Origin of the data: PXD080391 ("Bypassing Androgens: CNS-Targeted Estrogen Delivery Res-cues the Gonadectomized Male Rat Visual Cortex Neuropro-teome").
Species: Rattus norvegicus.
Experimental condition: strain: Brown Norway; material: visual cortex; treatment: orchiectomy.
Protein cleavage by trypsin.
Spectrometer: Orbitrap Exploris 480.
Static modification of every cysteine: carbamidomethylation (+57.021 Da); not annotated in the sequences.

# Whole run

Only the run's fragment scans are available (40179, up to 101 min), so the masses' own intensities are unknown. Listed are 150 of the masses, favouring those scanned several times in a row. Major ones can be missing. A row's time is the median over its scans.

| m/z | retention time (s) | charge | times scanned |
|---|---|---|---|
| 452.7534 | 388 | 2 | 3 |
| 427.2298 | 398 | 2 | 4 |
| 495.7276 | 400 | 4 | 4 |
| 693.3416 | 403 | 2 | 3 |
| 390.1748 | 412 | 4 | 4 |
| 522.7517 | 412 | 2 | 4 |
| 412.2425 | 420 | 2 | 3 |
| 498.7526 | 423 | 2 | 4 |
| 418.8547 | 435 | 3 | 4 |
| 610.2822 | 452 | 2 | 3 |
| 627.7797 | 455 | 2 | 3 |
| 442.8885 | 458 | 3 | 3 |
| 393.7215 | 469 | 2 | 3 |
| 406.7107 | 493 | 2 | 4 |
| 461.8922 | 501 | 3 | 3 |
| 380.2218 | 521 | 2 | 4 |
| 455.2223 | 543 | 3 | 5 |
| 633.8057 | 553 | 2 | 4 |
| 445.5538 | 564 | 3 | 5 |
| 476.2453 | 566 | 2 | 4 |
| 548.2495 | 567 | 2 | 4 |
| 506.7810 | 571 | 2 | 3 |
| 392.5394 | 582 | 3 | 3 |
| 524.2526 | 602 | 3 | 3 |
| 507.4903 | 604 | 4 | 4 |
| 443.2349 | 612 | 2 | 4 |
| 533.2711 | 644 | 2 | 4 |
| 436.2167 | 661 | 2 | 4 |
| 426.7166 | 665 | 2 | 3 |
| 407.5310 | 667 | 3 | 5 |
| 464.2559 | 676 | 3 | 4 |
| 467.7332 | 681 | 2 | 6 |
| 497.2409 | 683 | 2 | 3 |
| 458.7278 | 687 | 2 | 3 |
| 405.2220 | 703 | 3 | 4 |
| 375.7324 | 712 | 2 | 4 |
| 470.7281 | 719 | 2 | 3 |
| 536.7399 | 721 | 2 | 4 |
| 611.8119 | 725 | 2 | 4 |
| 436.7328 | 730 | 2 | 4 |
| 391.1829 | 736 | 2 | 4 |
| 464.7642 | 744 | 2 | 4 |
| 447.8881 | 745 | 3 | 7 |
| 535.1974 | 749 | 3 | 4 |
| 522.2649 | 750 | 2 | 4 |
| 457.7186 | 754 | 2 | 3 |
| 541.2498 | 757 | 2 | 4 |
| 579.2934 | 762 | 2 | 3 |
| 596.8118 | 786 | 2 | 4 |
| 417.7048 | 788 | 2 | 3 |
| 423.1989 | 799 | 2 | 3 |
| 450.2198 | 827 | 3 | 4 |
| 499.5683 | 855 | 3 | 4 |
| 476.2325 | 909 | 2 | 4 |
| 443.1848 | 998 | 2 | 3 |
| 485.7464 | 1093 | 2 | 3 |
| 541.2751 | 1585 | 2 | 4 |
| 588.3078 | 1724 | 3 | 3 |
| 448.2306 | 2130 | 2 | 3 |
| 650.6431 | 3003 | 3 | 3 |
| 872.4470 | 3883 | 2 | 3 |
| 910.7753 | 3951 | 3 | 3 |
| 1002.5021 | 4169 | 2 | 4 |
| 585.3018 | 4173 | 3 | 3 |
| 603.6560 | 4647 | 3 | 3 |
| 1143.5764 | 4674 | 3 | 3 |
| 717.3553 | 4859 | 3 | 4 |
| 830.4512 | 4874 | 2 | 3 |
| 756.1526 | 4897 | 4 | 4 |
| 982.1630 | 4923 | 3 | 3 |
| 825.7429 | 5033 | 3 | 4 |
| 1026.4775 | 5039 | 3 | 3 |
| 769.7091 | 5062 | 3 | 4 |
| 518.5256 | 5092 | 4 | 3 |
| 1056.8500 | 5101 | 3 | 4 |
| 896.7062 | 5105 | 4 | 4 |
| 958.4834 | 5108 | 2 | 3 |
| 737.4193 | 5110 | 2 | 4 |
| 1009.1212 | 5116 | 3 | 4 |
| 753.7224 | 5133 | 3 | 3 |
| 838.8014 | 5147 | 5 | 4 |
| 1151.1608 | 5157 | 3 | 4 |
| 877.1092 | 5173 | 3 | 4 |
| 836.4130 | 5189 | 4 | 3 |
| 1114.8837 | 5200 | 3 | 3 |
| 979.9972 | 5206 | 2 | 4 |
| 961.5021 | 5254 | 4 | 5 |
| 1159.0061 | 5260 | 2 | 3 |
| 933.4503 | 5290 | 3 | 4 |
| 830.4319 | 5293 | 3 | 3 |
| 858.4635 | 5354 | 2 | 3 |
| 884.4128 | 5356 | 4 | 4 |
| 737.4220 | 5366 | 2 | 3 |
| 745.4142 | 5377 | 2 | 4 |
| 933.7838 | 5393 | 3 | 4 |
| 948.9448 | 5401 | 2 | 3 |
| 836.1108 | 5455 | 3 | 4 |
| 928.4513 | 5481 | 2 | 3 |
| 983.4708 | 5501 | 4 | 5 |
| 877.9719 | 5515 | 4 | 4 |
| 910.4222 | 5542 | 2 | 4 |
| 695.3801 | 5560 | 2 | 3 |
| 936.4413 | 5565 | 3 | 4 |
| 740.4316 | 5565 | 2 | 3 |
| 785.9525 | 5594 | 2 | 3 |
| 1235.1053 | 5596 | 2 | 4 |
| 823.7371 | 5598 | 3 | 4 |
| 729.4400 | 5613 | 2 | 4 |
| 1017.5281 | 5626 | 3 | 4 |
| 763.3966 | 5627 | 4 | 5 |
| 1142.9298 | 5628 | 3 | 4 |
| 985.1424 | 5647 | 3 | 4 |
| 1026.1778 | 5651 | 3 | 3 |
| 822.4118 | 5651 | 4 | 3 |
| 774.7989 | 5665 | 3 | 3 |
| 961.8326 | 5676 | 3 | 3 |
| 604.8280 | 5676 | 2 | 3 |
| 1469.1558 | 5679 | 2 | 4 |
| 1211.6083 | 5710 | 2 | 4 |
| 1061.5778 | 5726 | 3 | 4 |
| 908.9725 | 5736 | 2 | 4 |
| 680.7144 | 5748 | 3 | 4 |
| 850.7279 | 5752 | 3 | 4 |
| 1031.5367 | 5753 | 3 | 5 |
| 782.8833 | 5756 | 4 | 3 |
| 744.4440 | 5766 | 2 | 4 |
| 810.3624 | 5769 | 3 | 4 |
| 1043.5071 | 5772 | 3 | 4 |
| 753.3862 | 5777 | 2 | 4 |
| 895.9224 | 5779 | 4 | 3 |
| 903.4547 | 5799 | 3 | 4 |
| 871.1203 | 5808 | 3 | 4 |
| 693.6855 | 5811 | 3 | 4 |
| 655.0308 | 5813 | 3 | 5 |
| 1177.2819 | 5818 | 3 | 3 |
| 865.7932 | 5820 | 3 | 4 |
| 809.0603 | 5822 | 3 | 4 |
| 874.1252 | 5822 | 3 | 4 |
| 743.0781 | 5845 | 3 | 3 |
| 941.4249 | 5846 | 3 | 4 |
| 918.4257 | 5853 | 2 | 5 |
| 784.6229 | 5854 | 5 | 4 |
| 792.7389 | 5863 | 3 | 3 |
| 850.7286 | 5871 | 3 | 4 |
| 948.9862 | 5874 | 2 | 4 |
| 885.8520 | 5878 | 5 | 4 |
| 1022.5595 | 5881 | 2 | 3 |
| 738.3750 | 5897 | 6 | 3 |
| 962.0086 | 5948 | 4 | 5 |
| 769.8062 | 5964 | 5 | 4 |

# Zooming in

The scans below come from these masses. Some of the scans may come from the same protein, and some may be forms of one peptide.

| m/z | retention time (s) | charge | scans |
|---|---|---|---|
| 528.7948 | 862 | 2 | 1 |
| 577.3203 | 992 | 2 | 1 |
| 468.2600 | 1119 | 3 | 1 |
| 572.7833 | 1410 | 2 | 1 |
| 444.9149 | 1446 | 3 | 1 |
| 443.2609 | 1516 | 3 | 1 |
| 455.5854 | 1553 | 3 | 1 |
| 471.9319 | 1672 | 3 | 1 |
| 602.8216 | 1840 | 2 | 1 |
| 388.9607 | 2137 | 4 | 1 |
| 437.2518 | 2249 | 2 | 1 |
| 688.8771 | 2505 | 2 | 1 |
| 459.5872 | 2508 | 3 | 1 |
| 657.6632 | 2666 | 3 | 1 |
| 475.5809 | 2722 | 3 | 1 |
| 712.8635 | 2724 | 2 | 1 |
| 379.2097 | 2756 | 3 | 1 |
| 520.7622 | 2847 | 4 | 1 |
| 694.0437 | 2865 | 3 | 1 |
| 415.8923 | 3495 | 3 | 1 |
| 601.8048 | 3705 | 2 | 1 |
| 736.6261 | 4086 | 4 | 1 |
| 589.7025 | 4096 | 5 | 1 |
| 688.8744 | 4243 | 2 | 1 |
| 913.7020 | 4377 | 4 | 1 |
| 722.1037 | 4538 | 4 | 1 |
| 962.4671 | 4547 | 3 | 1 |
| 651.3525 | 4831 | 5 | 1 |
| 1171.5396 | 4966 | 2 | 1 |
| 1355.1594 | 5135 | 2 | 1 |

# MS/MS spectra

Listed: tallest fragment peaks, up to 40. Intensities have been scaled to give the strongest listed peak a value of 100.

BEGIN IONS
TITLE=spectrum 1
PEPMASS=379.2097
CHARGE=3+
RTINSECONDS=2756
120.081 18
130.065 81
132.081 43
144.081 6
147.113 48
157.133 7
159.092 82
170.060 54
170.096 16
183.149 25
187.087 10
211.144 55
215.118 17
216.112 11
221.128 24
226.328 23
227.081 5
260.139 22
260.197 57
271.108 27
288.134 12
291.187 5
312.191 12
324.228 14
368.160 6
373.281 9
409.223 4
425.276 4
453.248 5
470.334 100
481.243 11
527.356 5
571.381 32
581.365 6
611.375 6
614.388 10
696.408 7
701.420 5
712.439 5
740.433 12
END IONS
Annotated peaks: immonium W at 159.092, y1 at 147.113, a2 at 221.128, immonium F at 120.081, y5 at 614.388, y6 at 701.420
Best hit: TFWSPELKK, probability 90%
Protein: ERC protein 2 (Erc2, Q8K3M6) (or a close relative)

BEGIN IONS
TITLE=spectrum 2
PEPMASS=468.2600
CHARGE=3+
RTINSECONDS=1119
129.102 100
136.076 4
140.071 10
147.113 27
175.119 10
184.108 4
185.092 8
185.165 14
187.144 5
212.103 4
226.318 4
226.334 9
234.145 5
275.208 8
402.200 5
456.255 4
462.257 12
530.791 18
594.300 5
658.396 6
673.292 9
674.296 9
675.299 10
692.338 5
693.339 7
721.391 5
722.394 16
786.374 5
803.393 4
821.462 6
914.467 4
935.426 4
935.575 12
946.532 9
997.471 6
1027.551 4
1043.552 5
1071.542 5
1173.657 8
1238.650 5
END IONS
Annotated peaks: y1-H2O at 129.102, y1 at 147.113, y9^2+ at 530.791, prec-H2O^3+ at 462.257, y8 at 946.532, y10 at 1173.657, y2 at 275.208, b9-H2O at 997.471, b11-H2O at 1238.650, y9-NH3 at 1043.552, b2-H2O at 212.103
Best hit: QTLNARDESIKK, probability 90%
Protein: ERC protein 2 (Erc2, Q8K3M6) (or a close relative)

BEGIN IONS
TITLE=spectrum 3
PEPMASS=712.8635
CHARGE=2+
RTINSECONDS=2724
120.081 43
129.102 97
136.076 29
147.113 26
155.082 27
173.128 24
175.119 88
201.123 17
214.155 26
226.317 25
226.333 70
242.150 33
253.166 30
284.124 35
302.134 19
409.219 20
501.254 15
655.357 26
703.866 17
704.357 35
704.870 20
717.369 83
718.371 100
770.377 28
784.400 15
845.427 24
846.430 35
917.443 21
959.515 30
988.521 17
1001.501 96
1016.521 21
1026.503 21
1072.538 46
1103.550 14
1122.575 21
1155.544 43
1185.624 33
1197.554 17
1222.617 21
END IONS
Annotated peaks: y1 at 175.119, immonium F at 120.081, y9 at 1155.544, prec-NH3^2+ at 704.357, b2-NH3 at 253.166, b6 at 770.377, y5 at 655.357, y8 at 1026.503, b8 at 1016.521, b7 at 917.443, y3 at 409.219, a8 at 988.521, prec-H2O^2+ at 703.866, y6 at 784.400, b9 at 1103.550
Best hit: LRENQEFVSFR, probability 90%
Protein: Glioblastoma amplified sequence (Nipsnap2, Q5RK08)

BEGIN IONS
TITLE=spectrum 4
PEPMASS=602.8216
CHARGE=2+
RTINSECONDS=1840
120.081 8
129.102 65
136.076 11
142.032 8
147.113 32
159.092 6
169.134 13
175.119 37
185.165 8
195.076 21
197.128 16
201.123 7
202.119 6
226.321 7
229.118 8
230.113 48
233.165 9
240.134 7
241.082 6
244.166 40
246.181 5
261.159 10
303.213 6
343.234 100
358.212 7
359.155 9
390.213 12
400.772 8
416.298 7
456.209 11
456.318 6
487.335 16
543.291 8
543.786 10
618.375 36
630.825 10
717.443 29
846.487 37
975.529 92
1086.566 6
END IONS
Annotated peaks: y8 at 975.529, b2 at 230.113, y7 at 846.487, y1 at 175.119, y5 at 618.375, y6 at 717.443, y4 at 487.335, y9-NH3^2+ at 543.786, b3 at 359.155, int EV at 229.118, y9-H2O^2+ at 543.291, y3 at 416.298, int EV-CO at 201.123, y2 at 303.213, y9-NH3 at 1086.566, a2 at 202.119
Best hit: TQEEVMALKR, probability 99%
Protein: ERC protein 2 (Erc2, Q8K3M6)

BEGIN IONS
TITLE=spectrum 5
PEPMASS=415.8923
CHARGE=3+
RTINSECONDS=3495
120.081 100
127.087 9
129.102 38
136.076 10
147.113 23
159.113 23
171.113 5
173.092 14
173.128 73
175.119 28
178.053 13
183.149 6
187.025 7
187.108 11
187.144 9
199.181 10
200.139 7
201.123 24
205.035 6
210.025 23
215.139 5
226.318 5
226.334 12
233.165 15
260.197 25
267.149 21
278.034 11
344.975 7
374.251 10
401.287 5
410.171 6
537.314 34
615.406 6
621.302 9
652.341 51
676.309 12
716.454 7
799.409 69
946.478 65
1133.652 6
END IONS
Annotated peaks: immonium F at 120.081, int SI-CO at 173.128, y6 at 799.409, y7 at 946.478, y5 at 652.341, y4 at 537.314, y1 at 175.119, int SI at 201.123, a2 at 159.113, b2 at 187.108, immonium Y at 136.076, y3 at 374.251, int AK at 200.139, int FFD at 410.171
Best hit: VSIFFDYAKR, probability 99%
Protein: V-type proton ATPase subunit H (Atp6v1h, A0A0G2K9J2)

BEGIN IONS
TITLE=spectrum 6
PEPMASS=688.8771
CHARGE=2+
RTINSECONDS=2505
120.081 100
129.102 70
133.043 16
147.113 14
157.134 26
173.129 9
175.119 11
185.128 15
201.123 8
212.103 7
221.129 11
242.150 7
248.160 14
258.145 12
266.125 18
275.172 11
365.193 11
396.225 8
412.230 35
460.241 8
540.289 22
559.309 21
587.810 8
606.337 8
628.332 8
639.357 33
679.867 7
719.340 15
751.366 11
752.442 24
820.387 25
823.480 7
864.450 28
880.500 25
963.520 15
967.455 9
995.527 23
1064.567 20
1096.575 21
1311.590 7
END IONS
Annotated peaks: y1-H2O at 129.102, y7 at 864.450, a2 at 157.134, y9 at 1064.567, y8 at 963.520, b2 at 185.128, y2 at 248.160, y1 at 147.113, y6 at 751.366, y10-H2O^2+ at 587.810, b4-H2O at 396.225, prec-H2O^2+ at 679.867
Best hit: ALQTVIEMKDTK, probability 99%
Protein: ERC protein 2 (Erc2, Q8K3M6)
Further peaks fit a co-eluting peptide: KTETVCTFTDGALVQHQK (3+, m/z 688.35): y2 at 275.172, y3 at 412.230, b4 at 460.241, y4 at 540.289, b5 at 559.309, y5 at 639.357, b6 at 719.340, y6 at 752.442, b7 at 820.387, y7 at 823.480, y8 at 880.500, b8 at 967.455, y9 at 995.527, y10 at 1096.575, b12 at 1311.590

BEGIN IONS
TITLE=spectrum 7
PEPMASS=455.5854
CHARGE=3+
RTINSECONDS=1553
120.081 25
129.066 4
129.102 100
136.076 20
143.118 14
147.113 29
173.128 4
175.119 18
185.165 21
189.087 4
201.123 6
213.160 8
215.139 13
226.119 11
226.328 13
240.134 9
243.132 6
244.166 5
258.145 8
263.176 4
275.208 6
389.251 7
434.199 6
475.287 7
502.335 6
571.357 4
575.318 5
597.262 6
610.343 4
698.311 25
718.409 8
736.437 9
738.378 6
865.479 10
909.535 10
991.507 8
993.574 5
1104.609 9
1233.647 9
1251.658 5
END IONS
Annotated peaks: y1-H2O at 129.102, y1 at 147.113, immonium F at 120.081, a2 at 215.139, y7 at 865.479, y10-H2O at 1233.647, y6 at 736.437, y9-H2O at 1104.609, y3 at 389.251, y2 at 275.208, b2 at 243.132, y4 at 502.335, y8 at 993.574, y10 at 1251.658
Best hit: LEEKESFLNKK, probability 99%
Protein: ERC protein 2 (Erc2, Q8K3M6)

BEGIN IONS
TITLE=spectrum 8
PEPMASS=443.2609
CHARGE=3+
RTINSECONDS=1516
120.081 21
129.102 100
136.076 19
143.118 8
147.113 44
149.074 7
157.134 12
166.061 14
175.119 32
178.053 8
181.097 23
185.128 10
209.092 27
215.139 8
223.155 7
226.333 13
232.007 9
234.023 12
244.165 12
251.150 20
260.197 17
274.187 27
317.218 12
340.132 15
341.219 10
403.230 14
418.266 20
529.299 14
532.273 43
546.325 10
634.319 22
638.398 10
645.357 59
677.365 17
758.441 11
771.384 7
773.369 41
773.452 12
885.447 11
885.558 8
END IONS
Annotated peaks: b2^2+ at 129.102, y5 at 645.357, y4 at 532.273, y1 at 175.119, y2 at 274.187, y3 at 403.230, y6 at 758.441
Best hit: KKNAQLLEEVR, probability 99%
Protein: ERC protein 2 (Erc2, Q8K3M6)

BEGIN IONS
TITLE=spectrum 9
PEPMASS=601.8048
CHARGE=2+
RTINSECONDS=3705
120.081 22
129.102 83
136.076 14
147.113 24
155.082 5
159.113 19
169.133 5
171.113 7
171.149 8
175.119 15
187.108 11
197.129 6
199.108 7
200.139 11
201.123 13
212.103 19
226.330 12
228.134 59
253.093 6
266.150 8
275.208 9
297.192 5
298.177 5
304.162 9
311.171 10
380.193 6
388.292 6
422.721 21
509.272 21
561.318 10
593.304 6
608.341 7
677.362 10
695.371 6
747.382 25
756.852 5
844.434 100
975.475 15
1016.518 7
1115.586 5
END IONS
Annotated peaks: y7 at 844.434, b2 at 228.134, y6 at 747.382, y7^2+ at 422.721, y8 at 975.475, y1 at 175.119, a2 at 200.139, y4 at 561.318
Best hit: LNMPGELCIR, probability 99%
Protein: Medium-chain acyl-CoA ligase ACSF2, mitochondrial (Acsf2, Q499N5)

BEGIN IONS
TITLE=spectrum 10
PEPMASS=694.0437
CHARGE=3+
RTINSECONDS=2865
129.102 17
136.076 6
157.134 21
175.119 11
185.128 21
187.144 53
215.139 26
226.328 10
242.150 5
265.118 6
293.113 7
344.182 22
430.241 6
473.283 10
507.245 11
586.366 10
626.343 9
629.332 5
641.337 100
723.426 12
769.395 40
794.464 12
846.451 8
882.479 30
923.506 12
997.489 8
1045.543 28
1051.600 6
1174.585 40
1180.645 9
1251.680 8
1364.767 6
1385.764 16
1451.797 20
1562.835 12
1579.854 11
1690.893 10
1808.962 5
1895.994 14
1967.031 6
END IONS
Annotated peaks: a2 at 157.134, b2 at 185.128, y13 at 1451.797, y17 at 1895.994, y7 at 794.464, y6 at 723.426, y14-NH3 at 1562.835, y8 at 923.506, y14 at 1579.854, y1 at 175.119, y15-NH3 at 1690.893, y5 at 586.366, y4 at 473.283, y10 at 1180.645, y11^2+ at 626.343, y11 at 1251.680, y12 at 1364.767, y9 at 1051.600, y18 at 1967.031, y16 at 1808.962
Best hit: LASTQQSLAEKEAHLANLR, probability 99%
Protein: ERC protein 2 (Erc2, Q8K3M6)
Further peaks fit a co-eluting peptide: TIEYLQPNPASR (2+, m/z 694.86): b2 at 215.139, b3 at 344.182, y4 at 430.241, b4 at 507.245, y6 at 641.337, y7 at 769.395, y8 at 882.479, y9 at 1045.543, y10 at 1174.585

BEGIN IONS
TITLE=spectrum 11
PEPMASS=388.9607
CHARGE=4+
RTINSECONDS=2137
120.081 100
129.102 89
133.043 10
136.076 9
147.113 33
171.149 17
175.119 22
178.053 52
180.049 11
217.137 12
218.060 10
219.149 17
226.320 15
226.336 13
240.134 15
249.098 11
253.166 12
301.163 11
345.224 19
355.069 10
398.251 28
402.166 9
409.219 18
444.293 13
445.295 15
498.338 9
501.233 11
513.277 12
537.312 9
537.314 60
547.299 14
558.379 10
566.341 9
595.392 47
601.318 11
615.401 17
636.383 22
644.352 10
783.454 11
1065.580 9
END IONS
Annotated peaks: immonium F at 120.081, y1-H2O at 129.102, y4 at 537.314, y1 at 147.113, y5 at 636.383, b2-NH3 at 253.166, b4 at 513.277, y6 at 783.454
Best hit: LRENQEFVSFRK, probability 90%
Protein: Glioblastoma amplified sequence (Nipsnap2, Q5RK08)

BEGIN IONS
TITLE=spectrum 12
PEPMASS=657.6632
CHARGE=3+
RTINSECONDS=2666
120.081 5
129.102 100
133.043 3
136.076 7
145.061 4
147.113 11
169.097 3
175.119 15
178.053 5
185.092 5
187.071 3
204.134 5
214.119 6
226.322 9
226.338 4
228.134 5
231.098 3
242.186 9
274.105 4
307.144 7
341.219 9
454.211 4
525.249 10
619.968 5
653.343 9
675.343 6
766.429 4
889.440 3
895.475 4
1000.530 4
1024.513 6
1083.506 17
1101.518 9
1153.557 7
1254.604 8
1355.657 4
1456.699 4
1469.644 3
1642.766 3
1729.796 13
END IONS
Annotated peaks: y1-H2O at 129.102, y15 at 1729.796, y1 at 147.113, y4 at 525.249, b2 at 242.186, y5 at 653.343, y10 at 1254.604, y2 at 307.144, y9 at 1153.557, y8 at 1024.513, immonium F at 120.081, y16^3+ at 619.968, y6 at 766.429, y3 at 454.211, y7 at 895.475, int SGE at 274.105, y11 at 1355.657, y12 at 1456.699, y14 at 1642.766, immonium C(cam) at 133.043
Best hit: LKSGETTTEEEIKAFCK, probability 99%
Protein: Medium-chain acyl-CoA ligase ACSF2, mitochondrial (Acsf2, Q499N5)

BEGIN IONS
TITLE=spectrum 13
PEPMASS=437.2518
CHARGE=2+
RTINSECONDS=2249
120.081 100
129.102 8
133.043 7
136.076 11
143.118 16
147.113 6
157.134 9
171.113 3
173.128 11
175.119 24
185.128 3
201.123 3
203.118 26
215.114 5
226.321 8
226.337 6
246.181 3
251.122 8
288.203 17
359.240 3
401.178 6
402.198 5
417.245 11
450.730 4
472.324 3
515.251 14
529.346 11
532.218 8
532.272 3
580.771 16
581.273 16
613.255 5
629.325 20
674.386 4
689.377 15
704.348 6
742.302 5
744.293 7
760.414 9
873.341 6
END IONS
Annotated peaks: y1 at 175.119, y6 at 689.377, y5 at 529.346, a2 at 157.134, y7 at 760.414, immonium C(cam) at 133.043, b2 at 185.128, y3 at 359.240, y4 at 472.324
Best hit: LACGIIAR, probability 99%
Protein: Copper chaperone for superoxide dismutase (Ccs, Q9JK72)

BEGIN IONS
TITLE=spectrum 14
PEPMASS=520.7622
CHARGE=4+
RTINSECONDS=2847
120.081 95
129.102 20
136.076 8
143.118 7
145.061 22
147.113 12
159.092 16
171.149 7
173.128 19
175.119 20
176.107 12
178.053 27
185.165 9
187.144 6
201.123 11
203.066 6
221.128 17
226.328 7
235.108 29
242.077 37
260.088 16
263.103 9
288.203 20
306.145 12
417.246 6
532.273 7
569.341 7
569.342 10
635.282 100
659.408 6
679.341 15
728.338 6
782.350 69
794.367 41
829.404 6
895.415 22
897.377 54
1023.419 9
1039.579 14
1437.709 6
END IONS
Annotated peaks: y1-H2O at 129.102, a2 at 173.128, y1 at 147.113, b2 at 201.123, y14 at 1437.709, y8-H2O^2+ at 417.246, b8 at 829.404
Best hit: SLVVDEGEDDLGRGGHPLSK, probability 60%; none of these, probability 40%
Protein: Copper chaperone for superoxide dismutase (Ccs, Q9JK72), if the peptide is right
Further peaks fit a co-eluting peptide: FTDFEEVR (2+, m/z 521.75): y1 at 175.119, y4 at 532.273, y5 at 679.341, y6 at 794.367, y7 at 895.415

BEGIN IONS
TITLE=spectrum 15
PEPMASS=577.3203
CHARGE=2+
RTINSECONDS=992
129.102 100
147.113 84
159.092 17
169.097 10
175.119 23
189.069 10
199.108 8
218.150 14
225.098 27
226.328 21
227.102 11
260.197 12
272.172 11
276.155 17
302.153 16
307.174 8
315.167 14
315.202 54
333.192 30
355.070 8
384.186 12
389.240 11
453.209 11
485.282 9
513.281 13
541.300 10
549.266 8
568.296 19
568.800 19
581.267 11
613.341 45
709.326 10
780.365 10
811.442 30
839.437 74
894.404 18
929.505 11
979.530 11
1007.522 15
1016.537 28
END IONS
Annotated peaks: y1-H2O at 129.102, y1 at 147.113, b7 at 839.437, y3 at 315.202, b5 at 613.341, a7 at 811.442, b9 at 1007.522, y2 at 218.150, a9 at 979.530, y5 at 541.300, b4 at 485.282, b5^2+ at 307.174
Best hit: RSQLQPEPAK, probability 99%
Protein: ERC protein 2 (Erc2, Q8K3M6)
Further peaks fit a co-eluting peptide: HSEVQQANLK (2+, m/z 577.30): b2 at 225.098, y2 at 260.197, b4 at 453.209, b5 at 581.267, b6 at 709.326, b7 at 780.365, b8 at 894.404, y8 at 929.505, y9 at 1016.537

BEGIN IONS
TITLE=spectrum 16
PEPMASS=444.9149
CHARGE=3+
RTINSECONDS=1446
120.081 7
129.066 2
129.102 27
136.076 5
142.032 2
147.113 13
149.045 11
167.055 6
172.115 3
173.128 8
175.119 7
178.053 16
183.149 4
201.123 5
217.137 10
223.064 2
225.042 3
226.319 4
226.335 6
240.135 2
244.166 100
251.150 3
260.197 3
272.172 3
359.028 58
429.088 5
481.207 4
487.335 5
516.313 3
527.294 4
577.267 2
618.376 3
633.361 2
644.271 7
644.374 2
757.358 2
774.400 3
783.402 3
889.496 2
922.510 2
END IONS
Compared with scan 4, the neutral mass is about 128.09 Da heavier. The peaks in common include that scan's y1, y4 and y5.
Annotated peaks: y1 at 175.119, y4 at 487.335, y5 at 618.376
Best hit: KTQEEVMALKR, probability 90%
Protein: ERC protein 2 (Erc2, Q8K3M6)

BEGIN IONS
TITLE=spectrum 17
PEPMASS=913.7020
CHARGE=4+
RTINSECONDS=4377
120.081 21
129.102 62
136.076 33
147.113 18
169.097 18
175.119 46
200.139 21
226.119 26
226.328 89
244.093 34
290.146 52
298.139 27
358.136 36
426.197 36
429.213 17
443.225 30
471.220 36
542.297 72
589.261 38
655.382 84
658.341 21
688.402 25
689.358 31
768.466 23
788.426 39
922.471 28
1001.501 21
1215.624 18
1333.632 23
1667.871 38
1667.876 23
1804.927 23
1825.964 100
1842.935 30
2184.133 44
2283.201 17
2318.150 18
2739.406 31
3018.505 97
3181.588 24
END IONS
Annotated peaks: y26 at 3018.505, y2 at 290.146, y1 at 175.119, y7 at 788.426, y15 at 1667.871, b4 at 358.136, b5 at 471.220, b3 at 244.093, immonium Y at 136.076, y6 at 689.358, a5 at 443.225, int PAE at 298.139, y27 at 3181.588, y16 at 1804.927, immonium F at 120.081, y11 at 1215.624
Best hit: GGENIYPAELEDFFHKHPQVQEAQVVGVKDDR, probability 90%
Protein: Medium-chain acyl-CoA ligase ACSF2, mitochondrial (Acsf2, Q499N5)

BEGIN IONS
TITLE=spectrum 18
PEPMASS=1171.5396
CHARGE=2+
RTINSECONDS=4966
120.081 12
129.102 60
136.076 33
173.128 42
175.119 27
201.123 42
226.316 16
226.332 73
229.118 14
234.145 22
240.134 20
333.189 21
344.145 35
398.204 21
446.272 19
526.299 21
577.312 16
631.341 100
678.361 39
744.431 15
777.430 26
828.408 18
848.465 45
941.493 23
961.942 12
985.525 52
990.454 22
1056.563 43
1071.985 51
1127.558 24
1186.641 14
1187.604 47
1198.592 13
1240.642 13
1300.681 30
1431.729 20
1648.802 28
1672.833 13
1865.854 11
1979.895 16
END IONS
Annotated peaks: y9 at 985.525, y11 at 1187.604, y8 at 848.465, y10 at 1056.563, a2 at 173.128, b2 at 201.123, y6 at 678.361, immonium Y at 136.076, y12 at 1300.681, y1 at 175.119, y7 at 777.430, y3 at 333.189, y13 at 1431.729, y4 at 446.272, y5 at 577.312
Best hit: TVYGGGCSEMLMAHAVTMLASR, probability 99%
Protein: T-complex protein 1 subunit beta (Cct2, Q5XIM9)

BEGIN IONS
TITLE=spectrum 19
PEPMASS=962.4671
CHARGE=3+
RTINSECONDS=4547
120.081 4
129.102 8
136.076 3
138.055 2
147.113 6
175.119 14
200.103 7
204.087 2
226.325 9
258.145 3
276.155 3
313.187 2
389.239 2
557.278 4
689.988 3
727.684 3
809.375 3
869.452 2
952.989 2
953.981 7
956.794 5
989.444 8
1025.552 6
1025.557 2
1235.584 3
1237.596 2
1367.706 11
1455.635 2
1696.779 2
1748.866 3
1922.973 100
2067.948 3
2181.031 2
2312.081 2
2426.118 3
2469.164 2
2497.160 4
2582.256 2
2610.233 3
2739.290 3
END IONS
Annotated peaks: b8 at 989.444, y1-H2O at 129.102, y1 at 147.113, prec-NH3^3+ at 956.794, b4 at 557.278, b21 at 2497.160, y2-H2O at 258.145, y2 at 276.155, b23 at 2739.290, b17 at 2067.948, b22 at 2610.233, b20 at 2426.118, b12 at 1455.635, a21 at 2469.164, b18 at 2181.031, b14 at 1696.779, y3 at 389.239, a22 at 2582.256, b19 at 2312.081
Best hit: RREDSMVDNSQHLQIEELMNALEK, probability 90%
Protein: a variant or close relative of ERC protein 2 (Erc2, Q8K3M6)
Further peaks fit a co-eluting peptide: AQLQDLNDRFASFIER (2+, m/z 961.99): y1 at 175.119, b2 at 200.103, b3 at 313.187, y7 at 869.452, y8 at 1025.552, y11 at 1367.706, b15 at 1748.866

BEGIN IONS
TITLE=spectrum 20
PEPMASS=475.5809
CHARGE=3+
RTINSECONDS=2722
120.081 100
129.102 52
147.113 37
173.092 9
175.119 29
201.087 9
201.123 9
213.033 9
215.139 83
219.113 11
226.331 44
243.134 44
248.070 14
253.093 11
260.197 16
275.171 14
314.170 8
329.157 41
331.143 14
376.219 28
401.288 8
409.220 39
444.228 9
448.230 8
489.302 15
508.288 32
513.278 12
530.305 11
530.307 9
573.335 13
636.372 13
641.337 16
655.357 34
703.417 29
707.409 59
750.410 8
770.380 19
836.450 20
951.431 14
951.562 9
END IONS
Same neutral mass as scan 3, at another charge and at about the same time. The peaks in common include that scan's b6, y1, y3 and y5.
Annotated peaks: immonium F at 120.081, y3 at 409.220, y5 at 655.357, y4 at 508.288, y1 at 175.119, b6 at 770.380, b5 at 641.337, b4 at 513.278
Best hit: LRENQEFVSFR, probability 99%
Protein: Glioblastoma amplified sequence (Nipsnap2, Q5RK08)

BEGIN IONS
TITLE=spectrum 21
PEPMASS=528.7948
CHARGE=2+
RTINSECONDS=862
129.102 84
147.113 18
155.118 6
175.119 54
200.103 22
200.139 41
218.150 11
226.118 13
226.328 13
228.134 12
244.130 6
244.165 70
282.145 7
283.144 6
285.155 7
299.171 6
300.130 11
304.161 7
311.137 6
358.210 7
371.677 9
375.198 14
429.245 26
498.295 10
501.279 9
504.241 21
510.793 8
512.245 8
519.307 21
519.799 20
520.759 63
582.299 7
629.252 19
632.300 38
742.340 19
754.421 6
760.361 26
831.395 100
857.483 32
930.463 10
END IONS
Annotated peaks: y1 at 175.119, y8 at 857.483, y8^2+ at 429.245, b2 at 200.103, y4-H2O at 501.279, y2 at 304.161
Best hit: AQPGALKSER, probability 90%
Protein: Medium-chain acyl-CoA ligase ACSF2, mitochondrial (Acsf2, Q499N5)
Further peaks fit a co-eluting peptide: QVAQQEAER (2+, m/z 529.76): b2 at 228.134, b3 at 299.171, y3 at 375.198, y4 at 504.241, y5 at 632.300, y6 at 760.361, y7 at 831.395, y8 at 930.463

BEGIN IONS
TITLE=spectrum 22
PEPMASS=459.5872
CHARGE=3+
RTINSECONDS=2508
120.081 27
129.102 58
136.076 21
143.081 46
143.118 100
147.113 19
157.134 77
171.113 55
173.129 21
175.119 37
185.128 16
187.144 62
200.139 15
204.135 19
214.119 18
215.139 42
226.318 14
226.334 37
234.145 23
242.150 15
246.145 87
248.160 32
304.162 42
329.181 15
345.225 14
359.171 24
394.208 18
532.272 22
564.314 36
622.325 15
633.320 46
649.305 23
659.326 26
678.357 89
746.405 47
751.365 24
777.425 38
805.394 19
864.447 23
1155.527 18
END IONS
Same neutral mass as scan 6, in a different charge state and at about the same time. Shared peaks include that scan's b2, y1, y2, y6 and y7.
Annotated peaks: y4^2+ at 246.145, a2 at 157.134, y1-H2O at 129.102, y2 at 248.160, y6 at 751.365, y7 at 864.447, y1 at 147.113, b2 at 185.128, int QTV at 329.181, y5 at 622.325
Best hit: ALQTVIEMKDTK, probability 99%
Protein: ERC protein 2 (Erc2, Q8K3M6)

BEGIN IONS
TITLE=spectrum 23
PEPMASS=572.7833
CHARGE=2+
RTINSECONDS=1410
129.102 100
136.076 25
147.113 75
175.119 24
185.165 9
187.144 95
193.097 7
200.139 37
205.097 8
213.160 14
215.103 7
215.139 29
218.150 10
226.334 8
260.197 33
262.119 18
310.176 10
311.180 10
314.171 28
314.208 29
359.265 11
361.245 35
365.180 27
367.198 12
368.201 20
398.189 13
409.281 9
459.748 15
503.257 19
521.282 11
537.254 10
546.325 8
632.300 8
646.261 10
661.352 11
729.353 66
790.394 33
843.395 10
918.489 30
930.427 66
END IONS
Annotated peaks: a2 at 187.144, y9 at 930.427, y7 at 729.353, b2 at 215.139, y7^2+ at 365.180, y1 at 175.119, y5 at 503.257, y8 at 843.395, y6 at 632.300
Best hit: TISNPEGSPSR, probability 99%
Protein: ERC protein 2 (Erc2, Q8K3M6)
Further peaks fit a co-eluting peptide: NLKEDGISAAK (2+, m/z 573.31): y1 at 147.113, y2 at 218.150, y6 at 546.325, y7 at 661.352, y8 at 790.394, y9 at 918.489

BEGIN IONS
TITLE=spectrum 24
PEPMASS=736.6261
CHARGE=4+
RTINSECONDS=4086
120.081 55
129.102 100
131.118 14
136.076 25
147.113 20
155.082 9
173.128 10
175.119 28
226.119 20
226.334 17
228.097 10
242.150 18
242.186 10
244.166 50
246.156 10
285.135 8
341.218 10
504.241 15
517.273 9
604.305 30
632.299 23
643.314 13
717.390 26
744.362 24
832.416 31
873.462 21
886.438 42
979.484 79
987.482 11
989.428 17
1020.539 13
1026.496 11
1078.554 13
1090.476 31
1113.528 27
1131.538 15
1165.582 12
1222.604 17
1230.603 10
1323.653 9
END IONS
Annotated peaks: y1-H2O at 129.102, b16^2+ at 979.484, immonium F at 120.081, y2 at 244.166, immonium Y at 136.076, b18^3+ at 744.362, y1 at 147.113, b2 at 242.150
Best hit: LQFHNVKPECLDAYNKICQEVLPK, probability 90%
Protein: Glioblastoma amplified sequence (Nipsnap2, Q5RK08)
Further peaks fit a co-eluting peptide: RGTGGVDTAATGSVFDISNLDR (3+, m/z 737.03): y1 at 175.119, y4 at 517.273, y5 at 604.305, b7 at 643.314, y6 at 717.390, y7 at 832.416, b10 at 886.438, b11 at 987.482, y9 at 1078.554, b13 at 1131.538, y10 at 1165.582, y11 at 1222.604, b14 at 1230.603, y12 at 1323.653

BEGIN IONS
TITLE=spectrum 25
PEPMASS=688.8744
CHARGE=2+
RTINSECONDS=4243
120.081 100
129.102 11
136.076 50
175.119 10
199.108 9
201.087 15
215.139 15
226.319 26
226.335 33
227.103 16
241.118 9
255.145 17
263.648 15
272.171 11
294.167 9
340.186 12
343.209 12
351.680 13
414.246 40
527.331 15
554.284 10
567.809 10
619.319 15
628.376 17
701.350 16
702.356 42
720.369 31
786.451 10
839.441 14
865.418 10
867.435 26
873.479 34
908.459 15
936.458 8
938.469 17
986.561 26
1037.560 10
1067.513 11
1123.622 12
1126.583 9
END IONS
Annotated peaks: immonium F at 120.081, a2 at 215.139, b3 at 340.186, y1-H2O at 129.102, y11^2+ at 567.809, y10 at 1037.560
Best hit: ELPSSFGQLSALK, probability 60%; none of these, probability 40%
Protein: Leucine-rich repeat-containing protein 57 (Lrrc57, Q5FVI3), if the peptide is right
Further peaks fit a co-eluting peptide: DRYALTFAEAQEACHLSSATIAAPR (4+, m/z 688.09): y1 at 175.119, y2 at 272.171, y3 at 343.209, y4 at 414.246, y5 at 527.331, b5 at 619.319, y6 at 628.376, b6 at 720.369, y8 at 786.451, b7 at 867.435, y9 at 873.479, b8 at 938.469, y10 at 986.561, b9 at 1067.513, y11 at 1123.622

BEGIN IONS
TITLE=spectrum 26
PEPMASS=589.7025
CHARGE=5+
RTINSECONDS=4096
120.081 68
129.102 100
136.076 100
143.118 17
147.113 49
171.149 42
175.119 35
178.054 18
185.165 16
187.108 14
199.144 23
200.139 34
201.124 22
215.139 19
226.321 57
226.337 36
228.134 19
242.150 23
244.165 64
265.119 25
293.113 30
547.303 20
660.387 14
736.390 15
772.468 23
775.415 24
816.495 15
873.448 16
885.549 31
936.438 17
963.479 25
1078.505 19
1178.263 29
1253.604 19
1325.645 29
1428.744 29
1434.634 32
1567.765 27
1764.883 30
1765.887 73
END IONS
Annotated peaks: y1-H2O at 129.102, immonium Y at 136.076, immonium F at 120.081, y2 at 244.165, y1 at 147.113, b2 at 242.150, b10 at 1253.604, y7 at 873.448
Best hit: LQFHNVKPECLDAYNKICQEVLPK picked at isotope +1, probability 85%; none of these, probability 15%
Protein: Glioblastoma amplified sequence (Nipsnap2, Q5RK08)

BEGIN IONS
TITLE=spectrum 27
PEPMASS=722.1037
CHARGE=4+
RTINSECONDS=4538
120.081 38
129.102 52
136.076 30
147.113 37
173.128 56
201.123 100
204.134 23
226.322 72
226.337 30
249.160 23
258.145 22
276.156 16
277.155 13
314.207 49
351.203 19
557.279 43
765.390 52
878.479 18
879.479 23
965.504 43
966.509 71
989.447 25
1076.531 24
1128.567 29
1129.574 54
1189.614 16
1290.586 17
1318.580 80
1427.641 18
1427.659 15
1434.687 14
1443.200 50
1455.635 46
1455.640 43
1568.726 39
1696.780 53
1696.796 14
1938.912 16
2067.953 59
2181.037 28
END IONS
Same neutral mass as scan 19, in a different charge state and at about the same time. Recurring here: scan 19's b4, b8, b12, b14, b17, b18, y1 and y2.
Annotated peaks: b11 at 1318.580, b17 at 2067.953, b14 at 1696.780, y1-H2O at 129.102, prec^2+ at 1443.200, b12 at 1455.640, b4 at 557.279, b13 at 1568.726, y1 at 147.113, b18 at 2181.037, b8 at 989.447, y9 at 1076.531, y2-H2O at 258.145, a12 at 1427.641, a11 at 1290.586, y10 at 1189.614, y2 at 276.156, b16 at 1938.912
Best hit: RREDSMVDNSQHLQIEELMNALEK, probability 99%
Protein: a variant or close relative of ERC protein 2 (Erc2, Q8K3M6)

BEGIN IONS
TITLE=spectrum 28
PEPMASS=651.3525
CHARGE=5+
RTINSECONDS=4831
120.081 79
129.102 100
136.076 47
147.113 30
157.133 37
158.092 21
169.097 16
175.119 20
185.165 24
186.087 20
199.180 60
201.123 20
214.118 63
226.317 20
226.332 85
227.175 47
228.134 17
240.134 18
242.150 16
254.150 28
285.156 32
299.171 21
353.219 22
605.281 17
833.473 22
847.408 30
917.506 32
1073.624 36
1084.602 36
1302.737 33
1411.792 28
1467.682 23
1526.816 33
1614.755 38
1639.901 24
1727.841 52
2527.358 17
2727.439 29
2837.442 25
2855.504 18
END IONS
Annotated peaks: y1-H2O at 129.102, b2 at 214.118, y15 at 1526.816, b3 at 285.156, y1 at 147.113, y26 at 2727.439, y14 at 1411.792, y16 at 1639.901, y9 at 833.473, int NAL at 299.171, y27 at 2855.504, y24 at 2527.358, int AGL at 242.150
Best hit: VNALQAELTEKESSLIDLKEHASSLASAGLK, probability 90%
Protein: ERC protein 2 (Erc2, Q8K3M6)

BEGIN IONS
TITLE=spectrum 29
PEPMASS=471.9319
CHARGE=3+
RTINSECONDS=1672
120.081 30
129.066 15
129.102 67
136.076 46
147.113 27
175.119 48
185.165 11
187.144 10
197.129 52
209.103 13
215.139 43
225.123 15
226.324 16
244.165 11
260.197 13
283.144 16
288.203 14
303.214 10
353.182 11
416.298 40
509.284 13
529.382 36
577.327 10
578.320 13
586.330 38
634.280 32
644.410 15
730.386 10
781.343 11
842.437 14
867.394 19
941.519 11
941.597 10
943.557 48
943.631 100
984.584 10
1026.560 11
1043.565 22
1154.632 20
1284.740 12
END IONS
Annotated peaks: y1-H2O at 129.102, a2 at 215.139, y3 at 416.298, y9^2+ at 586.330, y4 at 529.382, y1 at 147.113, y9-NH3 at 1154.632, b7-H2O at 867.394, b2-H2O at 225.123, y5 at 644.410, b4-H2O at 509.284, y10 at 1284.740, y8-NH3 at 1026.560, b3-H2O at 353.182, y2 at 303.214, y9-H2O^2+ at 577.327
Best hit: ELQRENDLLRK, probability 99%
Protein: ERC protein 2 (Erc2, Q8K3M6)

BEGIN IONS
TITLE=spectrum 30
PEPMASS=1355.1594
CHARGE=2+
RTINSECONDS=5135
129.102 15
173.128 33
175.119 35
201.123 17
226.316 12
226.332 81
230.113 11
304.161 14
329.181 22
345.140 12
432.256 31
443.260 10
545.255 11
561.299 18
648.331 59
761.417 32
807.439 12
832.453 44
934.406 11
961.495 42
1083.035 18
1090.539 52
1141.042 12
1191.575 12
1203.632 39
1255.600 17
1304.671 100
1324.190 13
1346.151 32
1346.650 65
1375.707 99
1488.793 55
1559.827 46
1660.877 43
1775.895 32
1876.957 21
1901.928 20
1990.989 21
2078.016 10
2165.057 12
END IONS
Annotated peaks: y11 at 1304.671, y12 at 1375.707, prec-NH3^2+ at 1346.650, y5 at 648.331, y13 at 1488.793, y9 at 1090.539, y14 at 1559.827, y7 at 832.453, y15 at 1660.877, y8 at 961.495, y10 at 1203.632, y1 at 175.119, a2 at 173.128, y6 at 761.417, prec-H2O^2+ at 1346.151, y16 at 1775.895, y3 at 432.256, b3 at 329.181, y17 at 1876.957, y18 at 1990.989, y20^2+ at 1083.035, y4 at 561.299, b2 at 201.123, y2 at 304.161, y20 at 2165.057, int QTD at 345.140, b9 at 934.406, b5 at 545.255, int QT at 230.113, y19 at 2078.016
Best hit: SLQTDSSNTDTALATLEEALSEKER, probability 99%
Protein: ERC protein 2 (Erc2, Q8K3M6)

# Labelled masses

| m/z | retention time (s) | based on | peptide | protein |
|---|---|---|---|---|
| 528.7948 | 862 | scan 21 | AQPGALKSER | Acsf2 |
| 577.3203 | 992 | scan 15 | RSQLQPEPAK | Erc2 |
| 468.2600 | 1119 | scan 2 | QTLNARDESIKK | Erc2 (or a close relative) |
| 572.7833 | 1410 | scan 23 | TISNPEGSPSR | Erc2 |
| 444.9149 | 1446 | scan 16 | KTQEEVMALKR | Erc2 |
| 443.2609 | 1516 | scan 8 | KKNAQLLEEVR | Erc2 |
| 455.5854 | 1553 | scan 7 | LEEKESFLNKK | Erc2 |
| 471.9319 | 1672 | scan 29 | ELQRENDLLRK | Erc2 |
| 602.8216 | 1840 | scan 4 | TQEEVMALKR | Erc2 |
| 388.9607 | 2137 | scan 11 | LRENQEFVSFRK | Nipsnap2 |
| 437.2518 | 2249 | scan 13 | LACGIIAR | Ccs |
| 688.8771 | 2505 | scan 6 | ALQTVIEMKDTK | Erc2 |
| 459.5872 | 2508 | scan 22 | ALQTVIEMKDTK | Erc2 |
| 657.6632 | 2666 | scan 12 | LKSGETTTEEEIKAFCK | Acsf2 |
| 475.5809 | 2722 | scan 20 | LRENQEFVSFR | Nipsnap2 |
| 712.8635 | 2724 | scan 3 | LRENQEFVSFR | Nipsnap2 |
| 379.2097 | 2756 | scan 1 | TFWSPELKK | Erc2 (or a close relative) |
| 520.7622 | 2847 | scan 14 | SLVVDEGEDDLGRGGHPLSK (uncertain) | Ccs, if the peptide is right |
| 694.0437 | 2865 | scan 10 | LASTQQSLAEKEAHLANLR | Erc2 |
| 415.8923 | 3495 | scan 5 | VSIFFDYAKR | Atp6v1h |
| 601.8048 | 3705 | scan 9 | LNMPGELCIR | Acsf2 |
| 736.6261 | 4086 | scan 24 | LQFHNVKPECLDAYNKICQEVLPK | Nipsnap2 |
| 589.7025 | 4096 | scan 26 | LQFHNVKPECLDAYNKICQEVLPK picked at isotope +1 | Nipsnap2 |
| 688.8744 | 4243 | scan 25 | ELPSSFGQLSALK (uncertain) | Lrrc57, if the peptide is right |
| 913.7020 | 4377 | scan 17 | GGENIYPAELEDFFHKHPQVQEAQVVGVKDDR | Acsf2 |
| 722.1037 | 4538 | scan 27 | RREDSMVDNSQHLQIEELMNALEK | a variant or close relative of Erc2 |
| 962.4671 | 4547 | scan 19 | RREDSMVDNSQHLQIEELMNALEK | a variant or close relative of Erc2 |
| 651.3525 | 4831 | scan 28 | VNALQAELTEKESSLIDLKEHASSLASAGLK | Erc2 |
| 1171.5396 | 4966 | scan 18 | TVYGGGCSEMLMAHAVTMLASR | Cct2 |
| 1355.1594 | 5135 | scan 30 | SLQTDSSNTDTALATLEEALSEKER | Erc2 |

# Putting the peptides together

- Scans 1, 2, 4, 6, 7, 8, 10, 15, 16, 19, 22, 23, 27, 28, 29 and 30: 14 peptides of ERC protein 2 (Erc2, Q8K3M6) or of its close relatives.
- Scans 3, 11, 20, 24 and 26: 3 peptides of Glioblastoma amplified sequence (Nipsnap2, Q5RK08). These scans cover residues 71-94 and 139-150 of its 281 residues.
- Scans 9, 12, 17 and 21: 4 peptides of Medium-chain acyl-CoA ligase ACSF2, mitochondrial (Acsf2, Q499N5). These scans cover residues 200-209, 455-464, 516-547 and 558-574 of its 615 residues.